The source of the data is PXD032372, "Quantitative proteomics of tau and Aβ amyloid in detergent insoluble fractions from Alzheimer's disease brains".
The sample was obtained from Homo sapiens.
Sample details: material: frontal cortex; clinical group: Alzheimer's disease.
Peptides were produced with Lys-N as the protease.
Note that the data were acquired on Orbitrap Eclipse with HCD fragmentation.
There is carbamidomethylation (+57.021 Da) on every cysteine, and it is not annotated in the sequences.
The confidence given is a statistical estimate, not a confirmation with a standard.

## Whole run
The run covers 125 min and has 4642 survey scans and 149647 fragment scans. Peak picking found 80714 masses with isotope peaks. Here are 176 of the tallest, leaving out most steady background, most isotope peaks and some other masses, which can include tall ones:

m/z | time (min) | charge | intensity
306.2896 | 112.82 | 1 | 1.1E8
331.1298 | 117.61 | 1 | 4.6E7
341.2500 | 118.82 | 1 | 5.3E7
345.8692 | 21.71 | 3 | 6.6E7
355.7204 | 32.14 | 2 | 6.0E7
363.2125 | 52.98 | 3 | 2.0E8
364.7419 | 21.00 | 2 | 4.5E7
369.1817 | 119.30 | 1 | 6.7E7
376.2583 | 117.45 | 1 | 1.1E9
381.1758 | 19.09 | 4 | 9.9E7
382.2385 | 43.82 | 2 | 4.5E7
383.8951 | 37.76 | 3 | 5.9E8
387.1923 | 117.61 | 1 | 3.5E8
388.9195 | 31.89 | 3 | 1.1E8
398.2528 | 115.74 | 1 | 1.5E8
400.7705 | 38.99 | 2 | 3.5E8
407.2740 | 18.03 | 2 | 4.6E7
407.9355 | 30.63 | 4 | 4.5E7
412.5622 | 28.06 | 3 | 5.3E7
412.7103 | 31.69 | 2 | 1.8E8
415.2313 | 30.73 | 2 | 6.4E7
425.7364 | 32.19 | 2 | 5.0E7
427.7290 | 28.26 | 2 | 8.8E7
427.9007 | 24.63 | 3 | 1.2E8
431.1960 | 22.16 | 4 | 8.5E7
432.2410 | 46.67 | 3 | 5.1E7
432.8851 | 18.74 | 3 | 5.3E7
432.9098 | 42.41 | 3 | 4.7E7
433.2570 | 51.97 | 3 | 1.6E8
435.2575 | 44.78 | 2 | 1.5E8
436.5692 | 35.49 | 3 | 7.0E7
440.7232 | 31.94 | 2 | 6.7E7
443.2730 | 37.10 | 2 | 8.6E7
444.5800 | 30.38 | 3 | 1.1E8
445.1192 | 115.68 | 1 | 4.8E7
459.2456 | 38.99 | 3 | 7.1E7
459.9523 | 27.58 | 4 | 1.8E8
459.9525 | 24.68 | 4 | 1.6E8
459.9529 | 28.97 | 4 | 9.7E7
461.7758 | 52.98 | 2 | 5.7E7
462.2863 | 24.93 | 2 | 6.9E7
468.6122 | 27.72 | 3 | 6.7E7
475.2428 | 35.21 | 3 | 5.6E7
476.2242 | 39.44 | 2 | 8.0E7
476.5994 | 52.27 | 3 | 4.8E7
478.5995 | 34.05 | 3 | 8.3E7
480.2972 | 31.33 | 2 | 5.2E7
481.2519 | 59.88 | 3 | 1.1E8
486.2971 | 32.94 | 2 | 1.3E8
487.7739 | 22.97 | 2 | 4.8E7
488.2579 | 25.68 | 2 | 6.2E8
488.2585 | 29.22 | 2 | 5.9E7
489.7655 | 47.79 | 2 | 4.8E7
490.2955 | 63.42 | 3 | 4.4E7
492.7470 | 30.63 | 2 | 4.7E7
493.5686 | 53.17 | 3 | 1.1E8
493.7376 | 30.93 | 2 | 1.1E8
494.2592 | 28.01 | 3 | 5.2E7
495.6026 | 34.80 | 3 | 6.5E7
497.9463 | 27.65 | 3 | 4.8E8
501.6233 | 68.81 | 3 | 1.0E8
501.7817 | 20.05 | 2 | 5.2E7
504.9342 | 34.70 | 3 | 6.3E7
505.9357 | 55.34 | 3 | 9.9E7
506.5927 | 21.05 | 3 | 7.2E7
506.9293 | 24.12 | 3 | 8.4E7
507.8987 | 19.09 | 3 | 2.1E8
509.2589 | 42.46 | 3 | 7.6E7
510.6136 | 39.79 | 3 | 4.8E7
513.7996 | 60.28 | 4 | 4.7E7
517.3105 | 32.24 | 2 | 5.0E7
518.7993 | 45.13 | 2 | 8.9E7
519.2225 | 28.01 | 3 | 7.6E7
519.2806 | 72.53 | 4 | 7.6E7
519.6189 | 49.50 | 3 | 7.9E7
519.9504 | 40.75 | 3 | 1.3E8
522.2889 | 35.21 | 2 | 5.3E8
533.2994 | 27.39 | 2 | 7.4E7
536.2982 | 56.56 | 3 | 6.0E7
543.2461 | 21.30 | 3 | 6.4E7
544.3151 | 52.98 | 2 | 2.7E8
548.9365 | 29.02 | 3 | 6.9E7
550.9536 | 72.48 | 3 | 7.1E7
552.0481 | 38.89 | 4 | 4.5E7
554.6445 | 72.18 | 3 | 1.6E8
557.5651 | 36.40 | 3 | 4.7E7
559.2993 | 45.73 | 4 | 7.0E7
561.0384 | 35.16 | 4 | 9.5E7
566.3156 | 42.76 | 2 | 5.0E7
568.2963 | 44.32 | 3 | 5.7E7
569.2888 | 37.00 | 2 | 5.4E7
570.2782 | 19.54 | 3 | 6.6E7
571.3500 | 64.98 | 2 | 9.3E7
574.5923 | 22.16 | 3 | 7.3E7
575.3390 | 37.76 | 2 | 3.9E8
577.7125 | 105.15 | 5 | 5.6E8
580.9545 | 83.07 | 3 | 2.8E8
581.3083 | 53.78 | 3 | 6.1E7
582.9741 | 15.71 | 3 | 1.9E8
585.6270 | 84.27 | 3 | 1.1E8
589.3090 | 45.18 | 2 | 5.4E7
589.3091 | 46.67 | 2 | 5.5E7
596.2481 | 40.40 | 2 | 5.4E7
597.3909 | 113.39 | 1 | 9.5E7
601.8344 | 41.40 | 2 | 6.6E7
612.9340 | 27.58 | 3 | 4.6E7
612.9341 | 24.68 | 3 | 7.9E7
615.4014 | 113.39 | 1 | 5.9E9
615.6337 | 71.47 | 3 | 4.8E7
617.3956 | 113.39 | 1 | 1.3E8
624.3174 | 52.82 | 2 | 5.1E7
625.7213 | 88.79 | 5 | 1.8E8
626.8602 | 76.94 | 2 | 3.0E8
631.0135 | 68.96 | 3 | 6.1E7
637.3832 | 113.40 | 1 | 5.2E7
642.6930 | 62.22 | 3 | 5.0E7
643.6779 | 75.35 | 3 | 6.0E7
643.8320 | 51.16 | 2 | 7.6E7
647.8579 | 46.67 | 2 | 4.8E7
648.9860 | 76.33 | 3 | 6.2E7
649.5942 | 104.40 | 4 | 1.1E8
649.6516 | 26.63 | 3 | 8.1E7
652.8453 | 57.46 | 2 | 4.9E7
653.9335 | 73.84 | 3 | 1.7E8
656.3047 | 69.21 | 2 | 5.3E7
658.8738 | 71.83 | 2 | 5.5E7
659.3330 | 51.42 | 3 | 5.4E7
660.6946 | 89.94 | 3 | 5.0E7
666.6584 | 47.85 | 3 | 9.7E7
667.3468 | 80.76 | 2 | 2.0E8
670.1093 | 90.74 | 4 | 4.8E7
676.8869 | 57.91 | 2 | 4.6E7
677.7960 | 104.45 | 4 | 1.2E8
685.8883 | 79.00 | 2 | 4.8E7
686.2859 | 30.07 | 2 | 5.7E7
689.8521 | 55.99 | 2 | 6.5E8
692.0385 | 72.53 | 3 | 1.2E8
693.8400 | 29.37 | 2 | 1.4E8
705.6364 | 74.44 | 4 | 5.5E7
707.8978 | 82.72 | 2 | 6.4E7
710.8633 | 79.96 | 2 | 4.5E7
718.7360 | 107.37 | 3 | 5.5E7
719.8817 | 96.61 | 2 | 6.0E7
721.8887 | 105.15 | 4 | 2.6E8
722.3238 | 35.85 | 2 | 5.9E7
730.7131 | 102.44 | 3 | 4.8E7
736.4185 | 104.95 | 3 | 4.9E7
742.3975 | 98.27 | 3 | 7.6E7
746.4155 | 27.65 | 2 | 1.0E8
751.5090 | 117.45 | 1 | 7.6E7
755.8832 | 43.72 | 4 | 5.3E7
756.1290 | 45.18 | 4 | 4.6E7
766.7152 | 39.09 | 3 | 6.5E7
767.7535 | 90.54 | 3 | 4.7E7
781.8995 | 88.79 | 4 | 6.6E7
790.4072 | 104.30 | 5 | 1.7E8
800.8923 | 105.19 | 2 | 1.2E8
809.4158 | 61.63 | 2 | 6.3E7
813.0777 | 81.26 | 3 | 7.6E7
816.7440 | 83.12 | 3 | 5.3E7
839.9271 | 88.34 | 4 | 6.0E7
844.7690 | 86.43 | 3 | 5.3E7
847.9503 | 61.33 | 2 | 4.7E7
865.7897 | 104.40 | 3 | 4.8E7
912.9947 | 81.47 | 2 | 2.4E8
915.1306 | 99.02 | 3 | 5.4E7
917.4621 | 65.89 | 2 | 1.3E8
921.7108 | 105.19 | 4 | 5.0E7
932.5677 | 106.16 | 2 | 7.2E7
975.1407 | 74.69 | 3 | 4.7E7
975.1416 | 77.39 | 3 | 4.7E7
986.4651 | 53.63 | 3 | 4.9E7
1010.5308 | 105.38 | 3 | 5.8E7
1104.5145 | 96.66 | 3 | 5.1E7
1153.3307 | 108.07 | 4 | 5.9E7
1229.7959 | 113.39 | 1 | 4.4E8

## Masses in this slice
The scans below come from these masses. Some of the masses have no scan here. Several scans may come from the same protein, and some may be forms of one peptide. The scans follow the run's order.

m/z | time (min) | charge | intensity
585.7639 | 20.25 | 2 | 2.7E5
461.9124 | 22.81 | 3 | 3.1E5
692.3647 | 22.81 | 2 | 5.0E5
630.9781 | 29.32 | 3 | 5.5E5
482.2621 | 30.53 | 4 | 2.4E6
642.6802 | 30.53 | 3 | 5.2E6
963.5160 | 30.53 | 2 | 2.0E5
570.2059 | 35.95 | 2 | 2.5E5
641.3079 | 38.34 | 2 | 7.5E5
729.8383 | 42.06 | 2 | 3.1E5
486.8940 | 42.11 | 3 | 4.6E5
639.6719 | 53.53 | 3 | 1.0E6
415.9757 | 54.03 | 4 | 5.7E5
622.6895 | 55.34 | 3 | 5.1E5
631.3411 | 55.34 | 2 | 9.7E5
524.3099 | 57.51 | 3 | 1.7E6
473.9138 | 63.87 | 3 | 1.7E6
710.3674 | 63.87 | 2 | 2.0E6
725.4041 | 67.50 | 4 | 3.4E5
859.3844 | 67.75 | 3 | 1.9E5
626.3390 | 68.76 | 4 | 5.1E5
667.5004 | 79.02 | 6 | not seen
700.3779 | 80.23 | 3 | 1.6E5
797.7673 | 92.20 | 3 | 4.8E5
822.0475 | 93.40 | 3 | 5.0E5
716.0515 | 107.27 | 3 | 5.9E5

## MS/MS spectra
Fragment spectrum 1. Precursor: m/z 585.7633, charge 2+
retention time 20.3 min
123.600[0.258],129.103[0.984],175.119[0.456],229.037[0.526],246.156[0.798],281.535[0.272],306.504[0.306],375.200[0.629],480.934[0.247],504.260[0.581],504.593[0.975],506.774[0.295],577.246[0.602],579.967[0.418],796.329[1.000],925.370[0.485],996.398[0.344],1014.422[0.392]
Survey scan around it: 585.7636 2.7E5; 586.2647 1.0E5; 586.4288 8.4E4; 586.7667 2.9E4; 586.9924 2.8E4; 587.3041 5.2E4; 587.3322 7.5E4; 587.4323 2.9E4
ID: RMYTEDEAR, 99%
Protein: Acylphosphatase-2 (ACYP2, P14621)
Assignments:
ion	m/z
y1	175.119
y2	246.156
y3	375.200
y8	1014.422
b6	796.329
b7	925.370
b8	996.398
precursor-NH3^2	577.246

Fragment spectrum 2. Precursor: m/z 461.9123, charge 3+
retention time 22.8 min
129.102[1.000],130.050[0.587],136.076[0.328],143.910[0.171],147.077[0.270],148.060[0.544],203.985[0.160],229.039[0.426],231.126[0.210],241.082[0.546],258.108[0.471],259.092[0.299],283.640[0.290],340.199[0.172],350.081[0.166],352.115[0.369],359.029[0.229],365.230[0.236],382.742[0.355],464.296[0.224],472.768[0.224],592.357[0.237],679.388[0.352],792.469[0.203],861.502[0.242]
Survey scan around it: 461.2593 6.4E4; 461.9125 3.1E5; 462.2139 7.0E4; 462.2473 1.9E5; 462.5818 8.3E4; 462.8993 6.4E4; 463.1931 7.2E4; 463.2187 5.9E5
ID: KHVVQSISTQQE, 99%
Protein: ATP synthase peripheral stalk subunit b, mitochondrial (ATP5PB, P24539)
Assignments:
ion	m/z
y1	148.060
b3	365.230
b4	464.296
b5	592.357
b6	679.388
b6^2	340.199
b7	792.469
y1-H2O	130.050
y2-H2O	258.108
y2-NH3	259.092
b8-H2O	861.502

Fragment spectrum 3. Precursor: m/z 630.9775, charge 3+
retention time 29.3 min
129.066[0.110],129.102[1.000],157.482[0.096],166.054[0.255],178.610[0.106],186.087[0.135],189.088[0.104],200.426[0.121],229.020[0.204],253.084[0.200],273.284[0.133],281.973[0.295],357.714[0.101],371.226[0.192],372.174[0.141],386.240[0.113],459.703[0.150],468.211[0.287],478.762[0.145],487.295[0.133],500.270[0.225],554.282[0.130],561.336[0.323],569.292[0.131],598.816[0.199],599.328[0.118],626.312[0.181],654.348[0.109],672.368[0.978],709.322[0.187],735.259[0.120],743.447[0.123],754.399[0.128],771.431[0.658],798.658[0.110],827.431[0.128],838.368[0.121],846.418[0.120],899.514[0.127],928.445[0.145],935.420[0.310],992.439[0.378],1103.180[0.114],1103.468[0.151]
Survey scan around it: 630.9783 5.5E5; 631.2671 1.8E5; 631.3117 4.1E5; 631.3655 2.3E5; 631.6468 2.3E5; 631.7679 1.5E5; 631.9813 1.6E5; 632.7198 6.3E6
ID: KGTVTGQVQGPEDKVNSM[Oxidation], 99%
Protein: Acylphosphatase-2 (ACYP2, P14621)
Assignments:
ion	m/z
y1	166.054
y2	253.084
y6	709.322
y7	838.368
y8	935.420
y8^2	468.211
y9	992.439
b4	386.240
b5	487.295
b7	672.368
b8	771.431
b10^2	478.762
y2-CH4SO	189.088
y8-NH3^2	459.703
y9-CH4SO	928.445
y10-NH3	1103.468
a8	743.447
int(GQ)	186.087
int(PEDKV)	569.292

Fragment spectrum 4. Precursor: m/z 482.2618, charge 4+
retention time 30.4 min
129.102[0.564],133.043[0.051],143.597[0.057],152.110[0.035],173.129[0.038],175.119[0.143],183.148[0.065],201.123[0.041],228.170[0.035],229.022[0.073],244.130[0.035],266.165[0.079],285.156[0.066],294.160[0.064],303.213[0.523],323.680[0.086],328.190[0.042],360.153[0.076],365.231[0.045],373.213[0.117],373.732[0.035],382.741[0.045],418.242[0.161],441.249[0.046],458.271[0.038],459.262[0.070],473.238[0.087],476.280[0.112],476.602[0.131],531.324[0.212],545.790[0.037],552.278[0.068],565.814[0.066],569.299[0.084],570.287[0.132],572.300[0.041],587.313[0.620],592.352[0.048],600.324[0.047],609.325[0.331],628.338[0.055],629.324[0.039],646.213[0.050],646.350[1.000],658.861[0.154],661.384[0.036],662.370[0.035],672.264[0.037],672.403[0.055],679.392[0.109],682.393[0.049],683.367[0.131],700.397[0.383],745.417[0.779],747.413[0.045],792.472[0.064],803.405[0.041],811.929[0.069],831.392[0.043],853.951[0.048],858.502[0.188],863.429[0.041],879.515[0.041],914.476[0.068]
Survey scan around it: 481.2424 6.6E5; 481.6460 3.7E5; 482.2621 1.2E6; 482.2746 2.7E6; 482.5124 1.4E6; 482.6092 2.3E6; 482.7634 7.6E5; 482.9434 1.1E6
Compared with scan 2, this peptide measures about 542.30 Da heavier. Shared peaks include that scan's b3, b5, b6 and b7.
ID: KHVVQSISTQQEKETIA, 90%
Protein: ATP synthase peripheral stalk subunit b, mitochondrial (ATP5PB, P24539)
Assignments:
ion	m/z
b2	266.165
b3	365.231
b5	592.352
b6	679.392
b7	792.472
b8	879.515
b12^2	683.367
b13^2	747.413
b14^2	811.929
b6-H2O	661.384
b6-NH3	662.370
b14-NH3^2	803.405
b15-NH3^2	853.951
Likely interfering peptide: KVSGSQIVDIDKR (3+, m/z 482.27): y1 175.119, b2 228.170, y2 303.213, y3 418.242, y4 531.324, b6 587.313, b7 700.397, y7 858.502

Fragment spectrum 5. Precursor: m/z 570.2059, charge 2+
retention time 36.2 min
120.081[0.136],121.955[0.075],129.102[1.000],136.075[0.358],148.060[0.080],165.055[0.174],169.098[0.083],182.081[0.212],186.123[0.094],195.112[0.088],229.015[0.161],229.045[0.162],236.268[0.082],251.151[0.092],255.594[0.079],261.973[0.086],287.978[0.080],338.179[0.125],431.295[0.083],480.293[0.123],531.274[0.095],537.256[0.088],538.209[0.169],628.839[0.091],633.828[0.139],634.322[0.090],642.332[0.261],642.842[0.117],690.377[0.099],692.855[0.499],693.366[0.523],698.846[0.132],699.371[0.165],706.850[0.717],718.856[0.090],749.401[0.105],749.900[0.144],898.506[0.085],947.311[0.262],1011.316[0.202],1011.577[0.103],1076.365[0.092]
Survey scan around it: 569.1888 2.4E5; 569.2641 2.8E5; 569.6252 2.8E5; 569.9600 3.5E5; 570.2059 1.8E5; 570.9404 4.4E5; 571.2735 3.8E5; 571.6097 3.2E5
ID: not identified

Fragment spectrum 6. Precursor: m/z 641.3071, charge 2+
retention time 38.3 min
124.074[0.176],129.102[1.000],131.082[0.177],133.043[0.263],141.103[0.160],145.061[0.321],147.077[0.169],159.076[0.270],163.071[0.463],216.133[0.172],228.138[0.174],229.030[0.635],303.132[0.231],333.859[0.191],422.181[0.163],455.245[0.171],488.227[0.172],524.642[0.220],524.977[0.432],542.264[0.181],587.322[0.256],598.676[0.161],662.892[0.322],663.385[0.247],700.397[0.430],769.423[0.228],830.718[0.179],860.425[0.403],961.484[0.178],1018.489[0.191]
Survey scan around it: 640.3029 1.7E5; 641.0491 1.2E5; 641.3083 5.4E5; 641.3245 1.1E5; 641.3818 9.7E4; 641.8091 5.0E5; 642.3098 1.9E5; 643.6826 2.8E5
ID: KSSGLNLCTGTGS, 99%
Protein: NAD kinase 2, mitochondrial (NADK2, Q4G0N4)
Assignments:
ion	m/z
y2	163.071
y5	422.181
b2	216.133
b6	587.322
b7	700.397
b8	860.425
b9	961.484
b10	1018.489
y2-H2O	145.061
y4-H2O	303.132
imm(C(cam))	133.043

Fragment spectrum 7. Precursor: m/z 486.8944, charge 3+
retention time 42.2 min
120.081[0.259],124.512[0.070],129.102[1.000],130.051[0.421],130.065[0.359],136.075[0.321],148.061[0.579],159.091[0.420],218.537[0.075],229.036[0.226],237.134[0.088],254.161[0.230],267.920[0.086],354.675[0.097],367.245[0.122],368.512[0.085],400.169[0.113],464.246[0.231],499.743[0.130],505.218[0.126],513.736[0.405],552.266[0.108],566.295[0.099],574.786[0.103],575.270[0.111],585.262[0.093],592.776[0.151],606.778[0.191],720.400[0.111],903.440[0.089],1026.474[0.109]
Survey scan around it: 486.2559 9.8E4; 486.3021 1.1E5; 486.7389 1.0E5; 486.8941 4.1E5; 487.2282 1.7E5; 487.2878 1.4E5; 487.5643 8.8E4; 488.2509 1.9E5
ID: KEQEHM[Oxidation]INWVE, 90%
Protein: ATP synthase peripheral stalk subunit b, mitochondrial (ATP5PB, P24539)
Assignments:
ion	m/z
y1	148.061
b6^2	400.169
b8	1026.474
b8^2	513.736
b9^2	606.778
y1-H2O	130.051
b8-NH3^2	505.218
imm(W)	159.091

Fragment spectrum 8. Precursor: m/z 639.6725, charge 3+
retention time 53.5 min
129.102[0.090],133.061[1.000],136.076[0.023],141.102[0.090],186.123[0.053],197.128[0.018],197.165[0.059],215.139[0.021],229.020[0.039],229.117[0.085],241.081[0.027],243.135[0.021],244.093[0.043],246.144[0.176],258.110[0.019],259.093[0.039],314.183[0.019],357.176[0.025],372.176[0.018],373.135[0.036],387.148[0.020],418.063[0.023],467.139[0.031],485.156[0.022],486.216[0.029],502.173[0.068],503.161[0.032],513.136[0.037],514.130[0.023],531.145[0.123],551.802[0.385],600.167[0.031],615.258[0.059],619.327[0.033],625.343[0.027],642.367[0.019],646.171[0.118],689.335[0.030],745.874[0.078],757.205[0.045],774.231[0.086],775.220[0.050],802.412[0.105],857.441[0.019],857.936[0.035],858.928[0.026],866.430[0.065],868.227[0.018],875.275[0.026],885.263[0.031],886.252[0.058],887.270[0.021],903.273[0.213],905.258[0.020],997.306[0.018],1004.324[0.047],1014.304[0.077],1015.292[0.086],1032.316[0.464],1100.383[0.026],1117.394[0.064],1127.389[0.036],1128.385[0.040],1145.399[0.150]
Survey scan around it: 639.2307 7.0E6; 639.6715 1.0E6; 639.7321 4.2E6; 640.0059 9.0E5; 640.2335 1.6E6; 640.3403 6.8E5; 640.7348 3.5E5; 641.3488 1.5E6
ID: KGQLEDLEKMLKVEQE, 45% or something else, 55%
Protein: Girdin (CCDC88A, Q3V6T2), if the peptide is right
Assignments:
ion	m/z
y12^2	745.874
y13^2	802.412
y14^2	866.430
b2	186.123
b3	314.183
y2-H2O	258.110
y2-NH3	259.093
y3-H2O	387.148
y4-H2O	486.216
y14-H2O^2	857.441
y14-NH3^2	857.936

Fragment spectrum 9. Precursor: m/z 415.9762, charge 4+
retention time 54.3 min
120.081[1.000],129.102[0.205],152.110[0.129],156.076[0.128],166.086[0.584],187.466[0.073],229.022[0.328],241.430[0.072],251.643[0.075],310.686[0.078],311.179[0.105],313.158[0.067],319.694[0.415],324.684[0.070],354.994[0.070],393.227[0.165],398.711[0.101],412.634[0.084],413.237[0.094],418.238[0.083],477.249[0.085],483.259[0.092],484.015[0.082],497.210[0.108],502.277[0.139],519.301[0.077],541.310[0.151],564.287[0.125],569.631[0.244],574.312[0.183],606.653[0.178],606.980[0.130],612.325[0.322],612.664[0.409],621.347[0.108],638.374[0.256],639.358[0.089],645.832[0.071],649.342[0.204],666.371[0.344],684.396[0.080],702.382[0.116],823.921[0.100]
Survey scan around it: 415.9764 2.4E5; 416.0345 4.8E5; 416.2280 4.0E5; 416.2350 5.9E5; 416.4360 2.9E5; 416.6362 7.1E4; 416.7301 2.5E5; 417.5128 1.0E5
ID: none found

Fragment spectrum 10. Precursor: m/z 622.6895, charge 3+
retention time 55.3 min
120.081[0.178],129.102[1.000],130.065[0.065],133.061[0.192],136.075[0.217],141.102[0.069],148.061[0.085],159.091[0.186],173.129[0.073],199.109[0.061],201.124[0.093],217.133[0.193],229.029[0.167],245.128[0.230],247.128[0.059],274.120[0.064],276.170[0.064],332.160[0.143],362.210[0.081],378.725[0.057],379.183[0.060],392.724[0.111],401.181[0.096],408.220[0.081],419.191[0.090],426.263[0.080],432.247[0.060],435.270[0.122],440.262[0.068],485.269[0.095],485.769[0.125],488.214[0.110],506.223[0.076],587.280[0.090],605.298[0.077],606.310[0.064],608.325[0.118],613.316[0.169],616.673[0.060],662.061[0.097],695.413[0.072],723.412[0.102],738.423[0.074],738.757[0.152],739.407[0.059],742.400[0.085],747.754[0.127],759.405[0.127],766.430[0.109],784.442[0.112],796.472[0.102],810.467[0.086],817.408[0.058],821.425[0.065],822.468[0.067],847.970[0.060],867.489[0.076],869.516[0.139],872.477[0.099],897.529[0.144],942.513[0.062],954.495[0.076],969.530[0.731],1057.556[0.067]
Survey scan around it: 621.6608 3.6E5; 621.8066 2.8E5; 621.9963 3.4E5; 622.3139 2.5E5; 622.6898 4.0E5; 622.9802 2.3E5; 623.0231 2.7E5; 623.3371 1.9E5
ID: KRQGNLSLPLNRELVE, 90%
Protein: NAD kinase 2, mitochondrial (NADK2, Q4G0N4)
Assignments:
ion	m/z
y1	148.061
y2	247.128
y6	759.405
y7	872.477
y8	969.530
y8^2	485.269
b7	784.442
b7^2	392.724
b8	897.529
b14^2	810.467
b7-H2O	766.430
b8-H2O^2	440.262
int(PLNREL)	723.412

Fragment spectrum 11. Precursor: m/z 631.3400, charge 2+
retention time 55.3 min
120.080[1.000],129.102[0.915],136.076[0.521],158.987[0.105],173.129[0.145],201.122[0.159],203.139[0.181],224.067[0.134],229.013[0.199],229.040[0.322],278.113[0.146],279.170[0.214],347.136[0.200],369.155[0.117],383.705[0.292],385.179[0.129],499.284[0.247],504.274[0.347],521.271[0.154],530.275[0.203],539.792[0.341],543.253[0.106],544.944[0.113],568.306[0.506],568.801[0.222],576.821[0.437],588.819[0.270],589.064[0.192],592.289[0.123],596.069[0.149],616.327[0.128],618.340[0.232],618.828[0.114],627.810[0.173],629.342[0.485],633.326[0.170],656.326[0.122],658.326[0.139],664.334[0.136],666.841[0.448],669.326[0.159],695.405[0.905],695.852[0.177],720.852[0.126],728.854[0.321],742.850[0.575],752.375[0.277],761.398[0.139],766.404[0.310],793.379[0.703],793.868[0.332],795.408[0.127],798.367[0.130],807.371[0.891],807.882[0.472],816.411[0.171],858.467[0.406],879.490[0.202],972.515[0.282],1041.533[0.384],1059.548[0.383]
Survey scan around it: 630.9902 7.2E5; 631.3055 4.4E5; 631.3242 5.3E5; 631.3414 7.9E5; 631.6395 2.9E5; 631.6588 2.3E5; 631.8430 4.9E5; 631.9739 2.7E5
ID: KQLEPVYNSLA, 99%
Protein: Protein disulfide-isomerase A4 (PDIA4, P13667)
Assignments:
ion	m/z
y2	203.139
b4	499.284
b6	695.405
b7	858.467
b8	972.515
b9	1059.548
b9^2	530.275
b9-H2O	1041.533
b9-H2O^2	521.271
imm(Y)	136.076

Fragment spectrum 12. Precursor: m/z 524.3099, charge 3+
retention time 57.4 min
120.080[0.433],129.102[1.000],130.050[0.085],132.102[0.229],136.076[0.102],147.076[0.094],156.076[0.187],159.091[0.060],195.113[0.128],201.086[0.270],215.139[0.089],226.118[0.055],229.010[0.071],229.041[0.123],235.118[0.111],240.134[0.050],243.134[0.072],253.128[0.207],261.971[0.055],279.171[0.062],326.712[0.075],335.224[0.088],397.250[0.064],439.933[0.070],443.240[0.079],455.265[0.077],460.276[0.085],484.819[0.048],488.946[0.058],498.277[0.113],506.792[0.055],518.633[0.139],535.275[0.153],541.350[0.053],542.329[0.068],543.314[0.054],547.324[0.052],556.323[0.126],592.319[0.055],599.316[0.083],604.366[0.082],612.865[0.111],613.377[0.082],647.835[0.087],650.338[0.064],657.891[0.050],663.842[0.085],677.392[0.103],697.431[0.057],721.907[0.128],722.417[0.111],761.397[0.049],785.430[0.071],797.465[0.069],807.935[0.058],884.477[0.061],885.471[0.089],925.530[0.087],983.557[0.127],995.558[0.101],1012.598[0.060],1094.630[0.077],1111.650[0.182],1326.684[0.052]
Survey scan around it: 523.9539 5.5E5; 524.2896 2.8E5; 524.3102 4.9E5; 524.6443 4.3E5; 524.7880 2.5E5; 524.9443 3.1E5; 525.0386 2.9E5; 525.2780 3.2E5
ID: no peptide assigned

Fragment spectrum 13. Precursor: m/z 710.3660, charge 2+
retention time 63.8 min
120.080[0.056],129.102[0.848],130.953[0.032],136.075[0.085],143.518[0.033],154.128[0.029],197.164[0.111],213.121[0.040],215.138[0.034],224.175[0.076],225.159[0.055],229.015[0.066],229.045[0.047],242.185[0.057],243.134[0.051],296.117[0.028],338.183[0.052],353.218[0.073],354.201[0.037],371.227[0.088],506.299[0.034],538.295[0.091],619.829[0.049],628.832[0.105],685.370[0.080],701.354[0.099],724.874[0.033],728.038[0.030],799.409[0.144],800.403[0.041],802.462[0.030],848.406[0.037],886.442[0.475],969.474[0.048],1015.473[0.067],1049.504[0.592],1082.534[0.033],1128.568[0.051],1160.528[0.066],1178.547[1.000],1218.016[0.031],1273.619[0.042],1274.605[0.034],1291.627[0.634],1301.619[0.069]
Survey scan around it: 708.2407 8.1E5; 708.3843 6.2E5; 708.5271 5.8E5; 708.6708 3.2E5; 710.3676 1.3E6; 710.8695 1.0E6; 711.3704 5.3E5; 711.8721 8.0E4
ID: KLEYSNFSIRY, 99%
Protein: Acylphosphatase-2 (ACYP2, P14621)
Assignments:
ion	m/z
y2	338.183
y4	538.295
y5	685.370
y6	799.409
y7	886.442
y8	1049.504
y9	1178.547
y10	1291.627
b2	242.185
b3	371.227
b8	969.474
b9	1082.534
b10^2	619.829
y9-H2O	1160.528
y10-H2O	1273.619
y10-NH3	1274.605
b2-H2O	224.175
b2-NH3	225.159
b3-H2O	353.218
b3-NH3	354.201
precursor-H2O^2	701.354
int(LE-CO)	215.138
int(LE)	243.134
imm(F)	120.080
imm(Y)	136.075

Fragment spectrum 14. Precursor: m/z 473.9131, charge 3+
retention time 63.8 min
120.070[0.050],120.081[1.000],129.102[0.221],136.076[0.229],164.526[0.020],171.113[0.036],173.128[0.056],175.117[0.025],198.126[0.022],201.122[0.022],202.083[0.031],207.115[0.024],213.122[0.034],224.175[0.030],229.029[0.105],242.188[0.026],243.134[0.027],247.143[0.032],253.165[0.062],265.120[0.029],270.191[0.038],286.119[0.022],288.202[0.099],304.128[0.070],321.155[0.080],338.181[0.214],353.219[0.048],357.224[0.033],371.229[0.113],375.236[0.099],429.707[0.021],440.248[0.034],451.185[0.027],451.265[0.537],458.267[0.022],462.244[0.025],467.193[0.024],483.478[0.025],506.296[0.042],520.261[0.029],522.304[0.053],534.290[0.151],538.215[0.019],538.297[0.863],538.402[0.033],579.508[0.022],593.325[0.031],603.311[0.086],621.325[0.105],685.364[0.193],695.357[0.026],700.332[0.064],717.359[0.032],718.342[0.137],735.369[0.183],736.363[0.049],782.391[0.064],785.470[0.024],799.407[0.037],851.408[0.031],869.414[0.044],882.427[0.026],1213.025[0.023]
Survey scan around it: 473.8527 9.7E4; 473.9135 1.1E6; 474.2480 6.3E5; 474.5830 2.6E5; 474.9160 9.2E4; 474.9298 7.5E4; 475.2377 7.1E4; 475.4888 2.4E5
Same neutral mass as scan 13, in a different charge state and at about the same time. Recurring here: scan 13's b2, b3, y2, y4, y5 and y6.
ID: KLEYSNFSIRY, 99%
Protein: Acylphosphatase-2 (ACYP2, P14621)
Assignments:
ion	m/z
y2	338.181
y3	451.265
y4	538.297
y5	685.364
y6	799.407
b2	242.188
b3	371.229
b4	534.290
b5	621.325
b6	735.369
b7	882.427
y2-NH3	321.155
y6-NH3	782.391
y7-NH3	869.414
b2-H2O	224.175
b3-H2O	353.219
b5-H2O	603.311
b6-H2O	717.359
b6-NH3	718.342
a4	506.296
a5	593.325
int(SI-CO)	173.128
int(SI)	201.122
int(SN)	202.083
int(LE)	243.134
int(IR)	270.191
int(SIR)	357.224
imm(F)	120.081
imm(Y)	136.076

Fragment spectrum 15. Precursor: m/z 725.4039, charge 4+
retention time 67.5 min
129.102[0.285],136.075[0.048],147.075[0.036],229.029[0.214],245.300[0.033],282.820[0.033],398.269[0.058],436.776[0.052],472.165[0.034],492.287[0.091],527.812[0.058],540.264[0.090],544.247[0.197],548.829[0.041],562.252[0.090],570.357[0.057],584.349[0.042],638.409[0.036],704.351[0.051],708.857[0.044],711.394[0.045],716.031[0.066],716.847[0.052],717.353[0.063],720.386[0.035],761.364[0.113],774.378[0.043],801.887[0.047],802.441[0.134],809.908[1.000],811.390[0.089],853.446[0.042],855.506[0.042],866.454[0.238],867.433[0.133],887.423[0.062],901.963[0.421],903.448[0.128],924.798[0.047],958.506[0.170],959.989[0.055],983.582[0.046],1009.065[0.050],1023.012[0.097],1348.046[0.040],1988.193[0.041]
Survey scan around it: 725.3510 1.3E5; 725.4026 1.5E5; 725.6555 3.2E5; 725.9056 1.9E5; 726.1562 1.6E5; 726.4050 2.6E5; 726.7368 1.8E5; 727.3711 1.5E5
ID: KAVVKTDIQIALPSGCYGRVAPRSGLAA, 60% or something else, 40%
Protein: Deoxyuridine 5'-triphosphate nucleotidohydrolase, mitochondrial (DUT, P33316), if the peptide is right
Assignments:
ion	m/z
y11^2	527.812
y15^2	761.364
y16^2	809.908
y16^3	540.264
y17^2	866.454
y18^2	901.963
y19^2	958.506
b4	398.269
b9	983.582
b9^2	492.287
b10^2	548.829
b11^2	584.349
y14-H2O^2	708.857
imm(Y)	136.075

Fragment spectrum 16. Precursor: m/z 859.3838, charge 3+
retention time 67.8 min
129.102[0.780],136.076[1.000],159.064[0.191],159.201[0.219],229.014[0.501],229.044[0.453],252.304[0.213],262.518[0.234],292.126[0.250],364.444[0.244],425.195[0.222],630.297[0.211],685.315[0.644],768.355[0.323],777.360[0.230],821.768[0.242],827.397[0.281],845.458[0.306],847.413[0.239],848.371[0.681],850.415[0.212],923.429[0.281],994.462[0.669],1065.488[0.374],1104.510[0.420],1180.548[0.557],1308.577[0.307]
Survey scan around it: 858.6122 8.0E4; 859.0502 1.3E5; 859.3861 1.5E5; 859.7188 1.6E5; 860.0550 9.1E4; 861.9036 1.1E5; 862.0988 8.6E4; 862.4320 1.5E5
ID: KGESDPAYQQYQDAANNLREDY as its M+1 isotope, 90%
Protein: Protein disulfide-isomerase A4 (PDIA4, P13667)
Assignments:
ion	m/z
y7	923.429
y8	994.462
y9	1065.488
y11	1308.577
b7	685.315
b8	848.371
b10	1104.510
int(YQ)	292.126
imm(Y)	136.076

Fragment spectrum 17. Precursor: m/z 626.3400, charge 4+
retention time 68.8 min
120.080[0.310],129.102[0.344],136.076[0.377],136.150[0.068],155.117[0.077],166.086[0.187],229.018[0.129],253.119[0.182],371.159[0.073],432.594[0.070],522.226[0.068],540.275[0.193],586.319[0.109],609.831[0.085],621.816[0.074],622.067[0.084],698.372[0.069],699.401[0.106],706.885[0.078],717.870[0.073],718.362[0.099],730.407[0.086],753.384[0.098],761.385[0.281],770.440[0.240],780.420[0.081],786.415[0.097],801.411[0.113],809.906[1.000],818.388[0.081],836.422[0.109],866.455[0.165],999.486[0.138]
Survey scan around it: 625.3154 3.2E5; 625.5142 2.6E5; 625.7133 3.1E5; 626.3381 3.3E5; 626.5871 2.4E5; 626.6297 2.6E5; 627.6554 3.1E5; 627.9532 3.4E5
ID: KTDIQIALPSGCYGRVAPRSGLAA as its M+1 isotope, 90%
Protein: Deoxyuridine 5'-triphosphate nucleotidohydrolase, mitochondrial (DUT, P33316)
Assignments:
ion	m/z
y14^2	717.870
y15^2	761.385
y16^2	809.906
y16^3	540.275
y17^2	866.455
b5	586.319
b6	699.401
b7	770.440
y16-NH3^2	801.411
imm(Y)	136.076

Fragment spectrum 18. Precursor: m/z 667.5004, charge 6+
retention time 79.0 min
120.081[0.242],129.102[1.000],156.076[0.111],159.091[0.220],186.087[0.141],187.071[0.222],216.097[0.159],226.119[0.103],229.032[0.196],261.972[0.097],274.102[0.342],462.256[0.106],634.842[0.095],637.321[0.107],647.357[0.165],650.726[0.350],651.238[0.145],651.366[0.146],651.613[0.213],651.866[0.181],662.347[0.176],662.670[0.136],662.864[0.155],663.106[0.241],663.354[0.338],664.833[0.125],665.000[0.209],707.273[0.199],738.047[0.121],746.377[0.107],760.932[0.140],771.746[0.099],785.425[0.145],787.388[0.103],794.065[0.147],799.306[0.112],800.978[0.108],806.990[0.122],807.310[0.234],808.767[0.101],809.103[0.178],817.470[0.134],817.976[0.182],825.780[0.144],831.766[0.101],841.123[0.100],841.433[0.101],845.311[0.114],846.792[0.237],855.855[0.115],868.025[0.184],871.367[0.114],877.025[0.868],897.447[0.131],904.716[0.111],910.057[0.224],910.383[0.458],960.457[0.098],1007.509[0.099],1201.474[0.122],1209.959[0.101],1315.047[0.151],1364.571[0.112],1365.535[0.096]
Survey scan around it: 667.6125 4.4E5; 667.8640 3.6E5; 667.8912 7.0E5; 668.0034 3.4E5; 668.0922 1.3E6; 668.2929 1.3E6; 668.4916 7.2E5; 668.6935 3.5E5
ID: unassigned

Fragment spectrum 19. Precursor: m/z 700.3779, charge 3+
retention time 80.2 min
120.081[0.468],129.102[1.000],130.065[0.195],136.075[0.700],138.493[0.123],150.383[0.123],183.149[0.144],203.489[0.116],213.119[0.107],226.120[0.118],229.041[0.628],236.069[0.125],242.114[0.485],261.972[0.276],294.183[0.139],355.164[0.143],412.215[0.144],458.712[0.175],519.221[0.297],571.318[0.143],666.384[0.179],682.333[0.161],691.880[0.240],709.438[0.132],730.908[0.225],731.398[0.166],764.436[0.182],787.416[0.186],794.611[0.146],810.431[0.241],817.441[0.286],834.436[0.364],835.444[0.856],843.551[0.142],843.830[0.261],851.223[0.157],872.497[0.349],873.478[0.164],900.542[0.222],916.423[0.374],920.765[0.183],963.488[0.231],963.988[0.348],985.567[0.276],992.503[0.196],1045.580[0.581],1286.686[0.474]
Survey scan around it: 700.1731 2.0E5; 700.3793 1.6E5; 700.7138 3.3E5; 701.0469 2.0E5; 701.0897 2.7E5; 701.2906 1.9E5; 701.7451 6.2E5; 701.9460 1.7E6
ID: KLEGIPAYIVVPQTAPDCK, 90%
Protein: Serine racemase (SRR, Q9GZT4)
Assignments:
ion	m/z
y4	519.221
y8	916.423
y8^2	458.712
b7	709.438
b8	872.497
b9	985.567
y1-H2O	129.102
imm(Y)	136.075

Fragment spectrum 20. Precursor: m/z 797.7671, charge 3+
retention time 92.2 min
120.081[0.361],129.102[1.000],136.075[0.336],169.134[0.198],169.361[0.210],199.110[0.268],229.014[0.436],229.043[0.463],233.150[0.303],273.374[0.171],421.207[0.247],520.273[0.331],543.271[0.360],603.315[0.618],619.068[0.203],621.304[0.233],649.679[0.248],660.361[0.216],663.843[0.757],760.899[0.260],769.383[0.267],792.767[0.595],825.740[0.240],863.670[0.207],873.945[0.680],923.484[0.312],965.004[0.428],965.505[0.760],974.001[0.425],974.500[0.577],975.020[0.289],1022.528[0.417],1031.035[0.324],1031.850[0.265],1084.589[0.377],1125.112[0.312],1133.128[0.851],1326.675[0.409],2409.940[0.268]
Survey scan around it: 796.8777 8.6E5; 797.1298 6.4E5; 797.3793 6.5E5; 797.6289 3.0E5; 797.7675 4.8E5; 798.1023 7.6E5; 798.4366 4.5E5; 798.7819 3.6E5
ID: KVREVSQPDWTPPPEVTLVLT, 90%
Protein: Protein disulfide-isomerase A4 (PDIA4, P13667)
Assignments:
ion	m/z
y2	233.150
b9^2	520.273
b11	1326.675
b11^2	663.843
b13^2	760.899
b15^2	873.945
b16^2	923.484
b17^2	974.001
b9-NH3	1022.528
b17-H2O^2	965.004
int(PPPE)	421.207
b17-H2O^2 13C	965.505
b17^2 13C	974.500

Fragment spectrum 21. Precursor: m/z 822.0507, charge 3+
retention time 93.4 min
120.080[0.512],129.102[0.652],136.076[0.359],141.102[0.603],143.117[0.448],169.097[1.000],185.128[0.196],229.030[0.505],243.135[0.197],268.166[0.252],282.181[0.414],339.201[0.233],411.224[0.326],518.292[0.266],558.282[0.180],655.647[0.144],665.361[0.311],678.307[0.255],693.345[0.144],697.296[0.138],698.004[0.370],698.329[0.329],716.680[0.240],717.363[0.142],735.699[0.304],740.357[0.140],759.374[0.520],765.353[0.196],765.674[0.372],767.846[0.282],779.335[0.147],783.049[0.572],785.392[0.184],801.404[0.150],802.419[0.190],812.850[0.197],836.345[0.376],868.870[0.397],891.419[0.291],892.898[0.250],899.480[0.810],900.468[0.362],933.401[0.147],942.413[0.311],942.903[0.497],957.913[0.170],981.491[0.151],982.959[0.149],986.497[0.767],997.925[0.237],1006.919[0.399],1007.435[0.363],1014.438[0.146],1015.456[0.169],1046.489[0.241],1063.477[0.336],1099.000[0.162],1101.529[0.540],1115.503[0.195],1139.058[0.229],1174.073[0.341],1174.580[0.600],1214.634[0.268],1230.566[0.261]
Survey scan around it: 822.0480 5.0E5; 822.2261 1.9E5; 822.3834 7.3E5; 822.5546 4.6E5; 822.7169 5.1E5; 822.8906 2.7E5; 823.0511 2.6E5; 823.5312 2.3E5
ID: GLPALEFSDCCLDSPHFRETL, 99%
Protein: Rho GTPase-activating protein 26 (ARHGAP26, Q9UNA1)
Assignments:
ion	m/z
y4	518.292
y5	665.361
y6	802.419
y7	899.480
y8	986.497
y9	1101.529
y10	1214.634
y12^2	767.846
y14^2	868.870
y15^2	942.413
y16^2	1006.919
y17^2	1063.477
y18^2	1099.000
b3	268.166
b4	339.201
y6-NH3	785.392
y15-H2O^2	933.401
y16-H2O^2	997.925
a2	143.117
int(LPA)	282.181
int(PALE)	411.224
imm(F)	120.080

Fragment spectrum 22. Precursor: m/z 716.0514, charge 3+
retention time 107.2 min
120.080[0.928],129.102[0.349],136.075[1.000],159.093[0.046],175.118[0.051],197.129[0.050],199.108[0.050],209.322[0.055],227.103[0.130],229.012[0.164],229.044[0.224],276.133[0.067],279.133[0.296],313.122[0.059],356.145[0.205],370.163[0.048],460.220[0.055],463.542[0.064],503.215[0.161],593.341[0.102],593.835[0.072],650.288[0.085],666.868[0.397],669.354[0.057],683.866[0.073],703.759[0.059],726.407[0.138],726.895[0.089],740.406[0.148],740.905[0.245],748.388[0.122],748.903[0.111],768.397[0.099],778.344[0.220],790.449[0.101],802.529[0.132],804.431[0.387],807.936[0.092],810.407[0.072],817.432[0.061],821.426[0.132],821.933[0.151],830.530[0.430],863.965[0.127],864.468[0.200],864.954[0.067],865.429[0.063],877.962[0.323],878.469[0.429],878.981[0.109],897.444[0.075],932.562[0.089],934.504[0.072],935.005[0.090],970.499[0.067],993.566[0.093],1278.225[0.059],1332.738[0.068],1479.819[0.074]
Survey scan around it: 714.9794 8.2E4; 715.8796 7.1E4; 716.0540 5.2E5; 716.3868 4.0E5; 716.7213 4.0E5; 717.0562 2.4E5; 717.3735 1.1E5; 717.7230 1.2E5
ID: KVRYGLIPEEFFQFLYP, 90%
Protein: ATP synthase peripheral stalk subunit b, mitochondrial (ATP5PB, P24539)
Assignments:
ion	m/z
y2	279.133
b7	830.530
b10^2	593.341
b11	1332.738
b11^2	666.868
b12	1479.819
b12^2	740.406
b13^2	804.431
b14^2	877.962
b15^2	934.504
a7	802.529
int(PE-CO)	199.108
int(PE)	227.103
int(FQ)	276.133
int(PEE)	356.145
int(PEEF)	503.215
int(PEEFFQ)	778.344
imm(F)	120.080
imm(Y)	136.075
b12^2 13C	740.905
b14^2 13C	878.469
b15^2 13C	935.005

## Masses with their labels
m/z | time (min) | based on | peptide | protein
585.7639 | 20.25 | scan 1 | RMYTEDEAR | ACYP2
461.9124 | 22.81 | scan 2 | KHVVQSISTQQE | ATP5PB
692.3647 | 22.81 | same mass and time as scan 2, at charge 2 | KHVVQSISTQQE | ATP5PB
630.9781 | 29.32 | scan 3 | KGTVTGQVQGPEDKVNSM[Oxidation] | ACYP2
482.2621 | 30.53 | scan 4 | KHVVQSISTQQEKETIA | ATP5PB
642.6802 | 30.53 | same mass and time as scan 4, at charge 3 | KHVVQSISTQQEKETIA | ATP5PB
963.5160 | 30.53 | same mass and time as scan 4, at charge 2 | KHVVQSISTQQEKETIA | ATP5PB
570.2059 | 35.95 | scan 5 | unlabelled | -
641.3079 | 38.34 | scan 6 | KSSGLNLCTGTGS | NADK2
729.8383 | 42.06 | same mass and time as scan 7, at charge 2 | KEQEHM[Oxidation]INWVE | ATP5PB
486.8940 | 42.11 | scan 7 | KEQEHM[Oxidation]INWVE | ATP5PB
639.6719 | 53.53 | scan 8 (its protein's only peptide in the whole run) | KGQLEDLEKMLKVEQE (only a guess) | CCDC88A, if the peptide is right (rests on one peptide)
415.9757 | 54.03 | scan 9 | unlabelled | -
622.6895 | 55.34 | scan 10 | KRQGNLSLPLNRELVE | NADK2
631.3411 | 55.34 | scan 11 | KQLEPVYNSLA | PDIA4
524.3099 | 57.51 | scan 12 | unlabelled | -
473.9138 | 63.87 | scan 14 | KLEYSNFSIRY | ACYP2
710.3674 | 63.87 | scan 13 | KLEYSNFSIRY | ACYP2
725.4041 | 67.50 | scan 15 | KAVVKTDIQIALPSGCYGRVAPRSGLAA (uncertain) | DUT, if the peptide is right
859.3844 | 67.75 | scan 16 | KGESDPAYQQYQDAANNLREDY as its M+1 isotope | PDIA4
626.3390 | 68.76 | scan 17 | KTDIQIALPSGCYGRVAPRSGLAA as its M+1 isotope | DUT
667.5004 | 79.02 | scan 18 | unlabelled | -
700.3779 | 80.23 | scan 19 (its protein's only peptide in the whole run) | KLEGIPAYIVVPQTAPDCK | SRR (rests on one peptide)
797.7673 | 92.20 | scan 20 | KVREVSQPDWTPPPEVTLVLT | PDIA4
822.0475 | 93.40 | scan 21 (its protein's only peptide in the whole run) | GLPALEFSDCCLDSPHFRETL | ARHGAP26 (rests on one peptide)
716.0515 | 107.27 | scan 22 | KVRYGLIPEEFFQFLYP | ATP5PB

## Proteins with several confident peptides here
- Scans 1, 3, 13 and 14: 3 peptides of Acylphosphatase-2 (ACYP2, P14621). These scans cover residues 24-32, 45-62 and 89-99 of its 99 residues.
- Scans 2, 4, 7 and 22: 4 peptides of ATP synthase peripheral stalk subunit b, mitochondrial (ATP5PB, P24539). These scans cover residues 53-69 and 210-237 of its 256 residues.
- Scans 6 and 10: 2 peptides of NAD kinase 2, mitochondrial (NADK2, Q4G0N4). These scans cover residues 304-316 and 339-354 of its 442 residues.
- Scans 11, 16 and 20: 3 peptides of Protein disulfide-isomerase A4 (PDIA4, P13667). These scans cover residues 163-183, 313-334 and 559-569 of its 645 residues.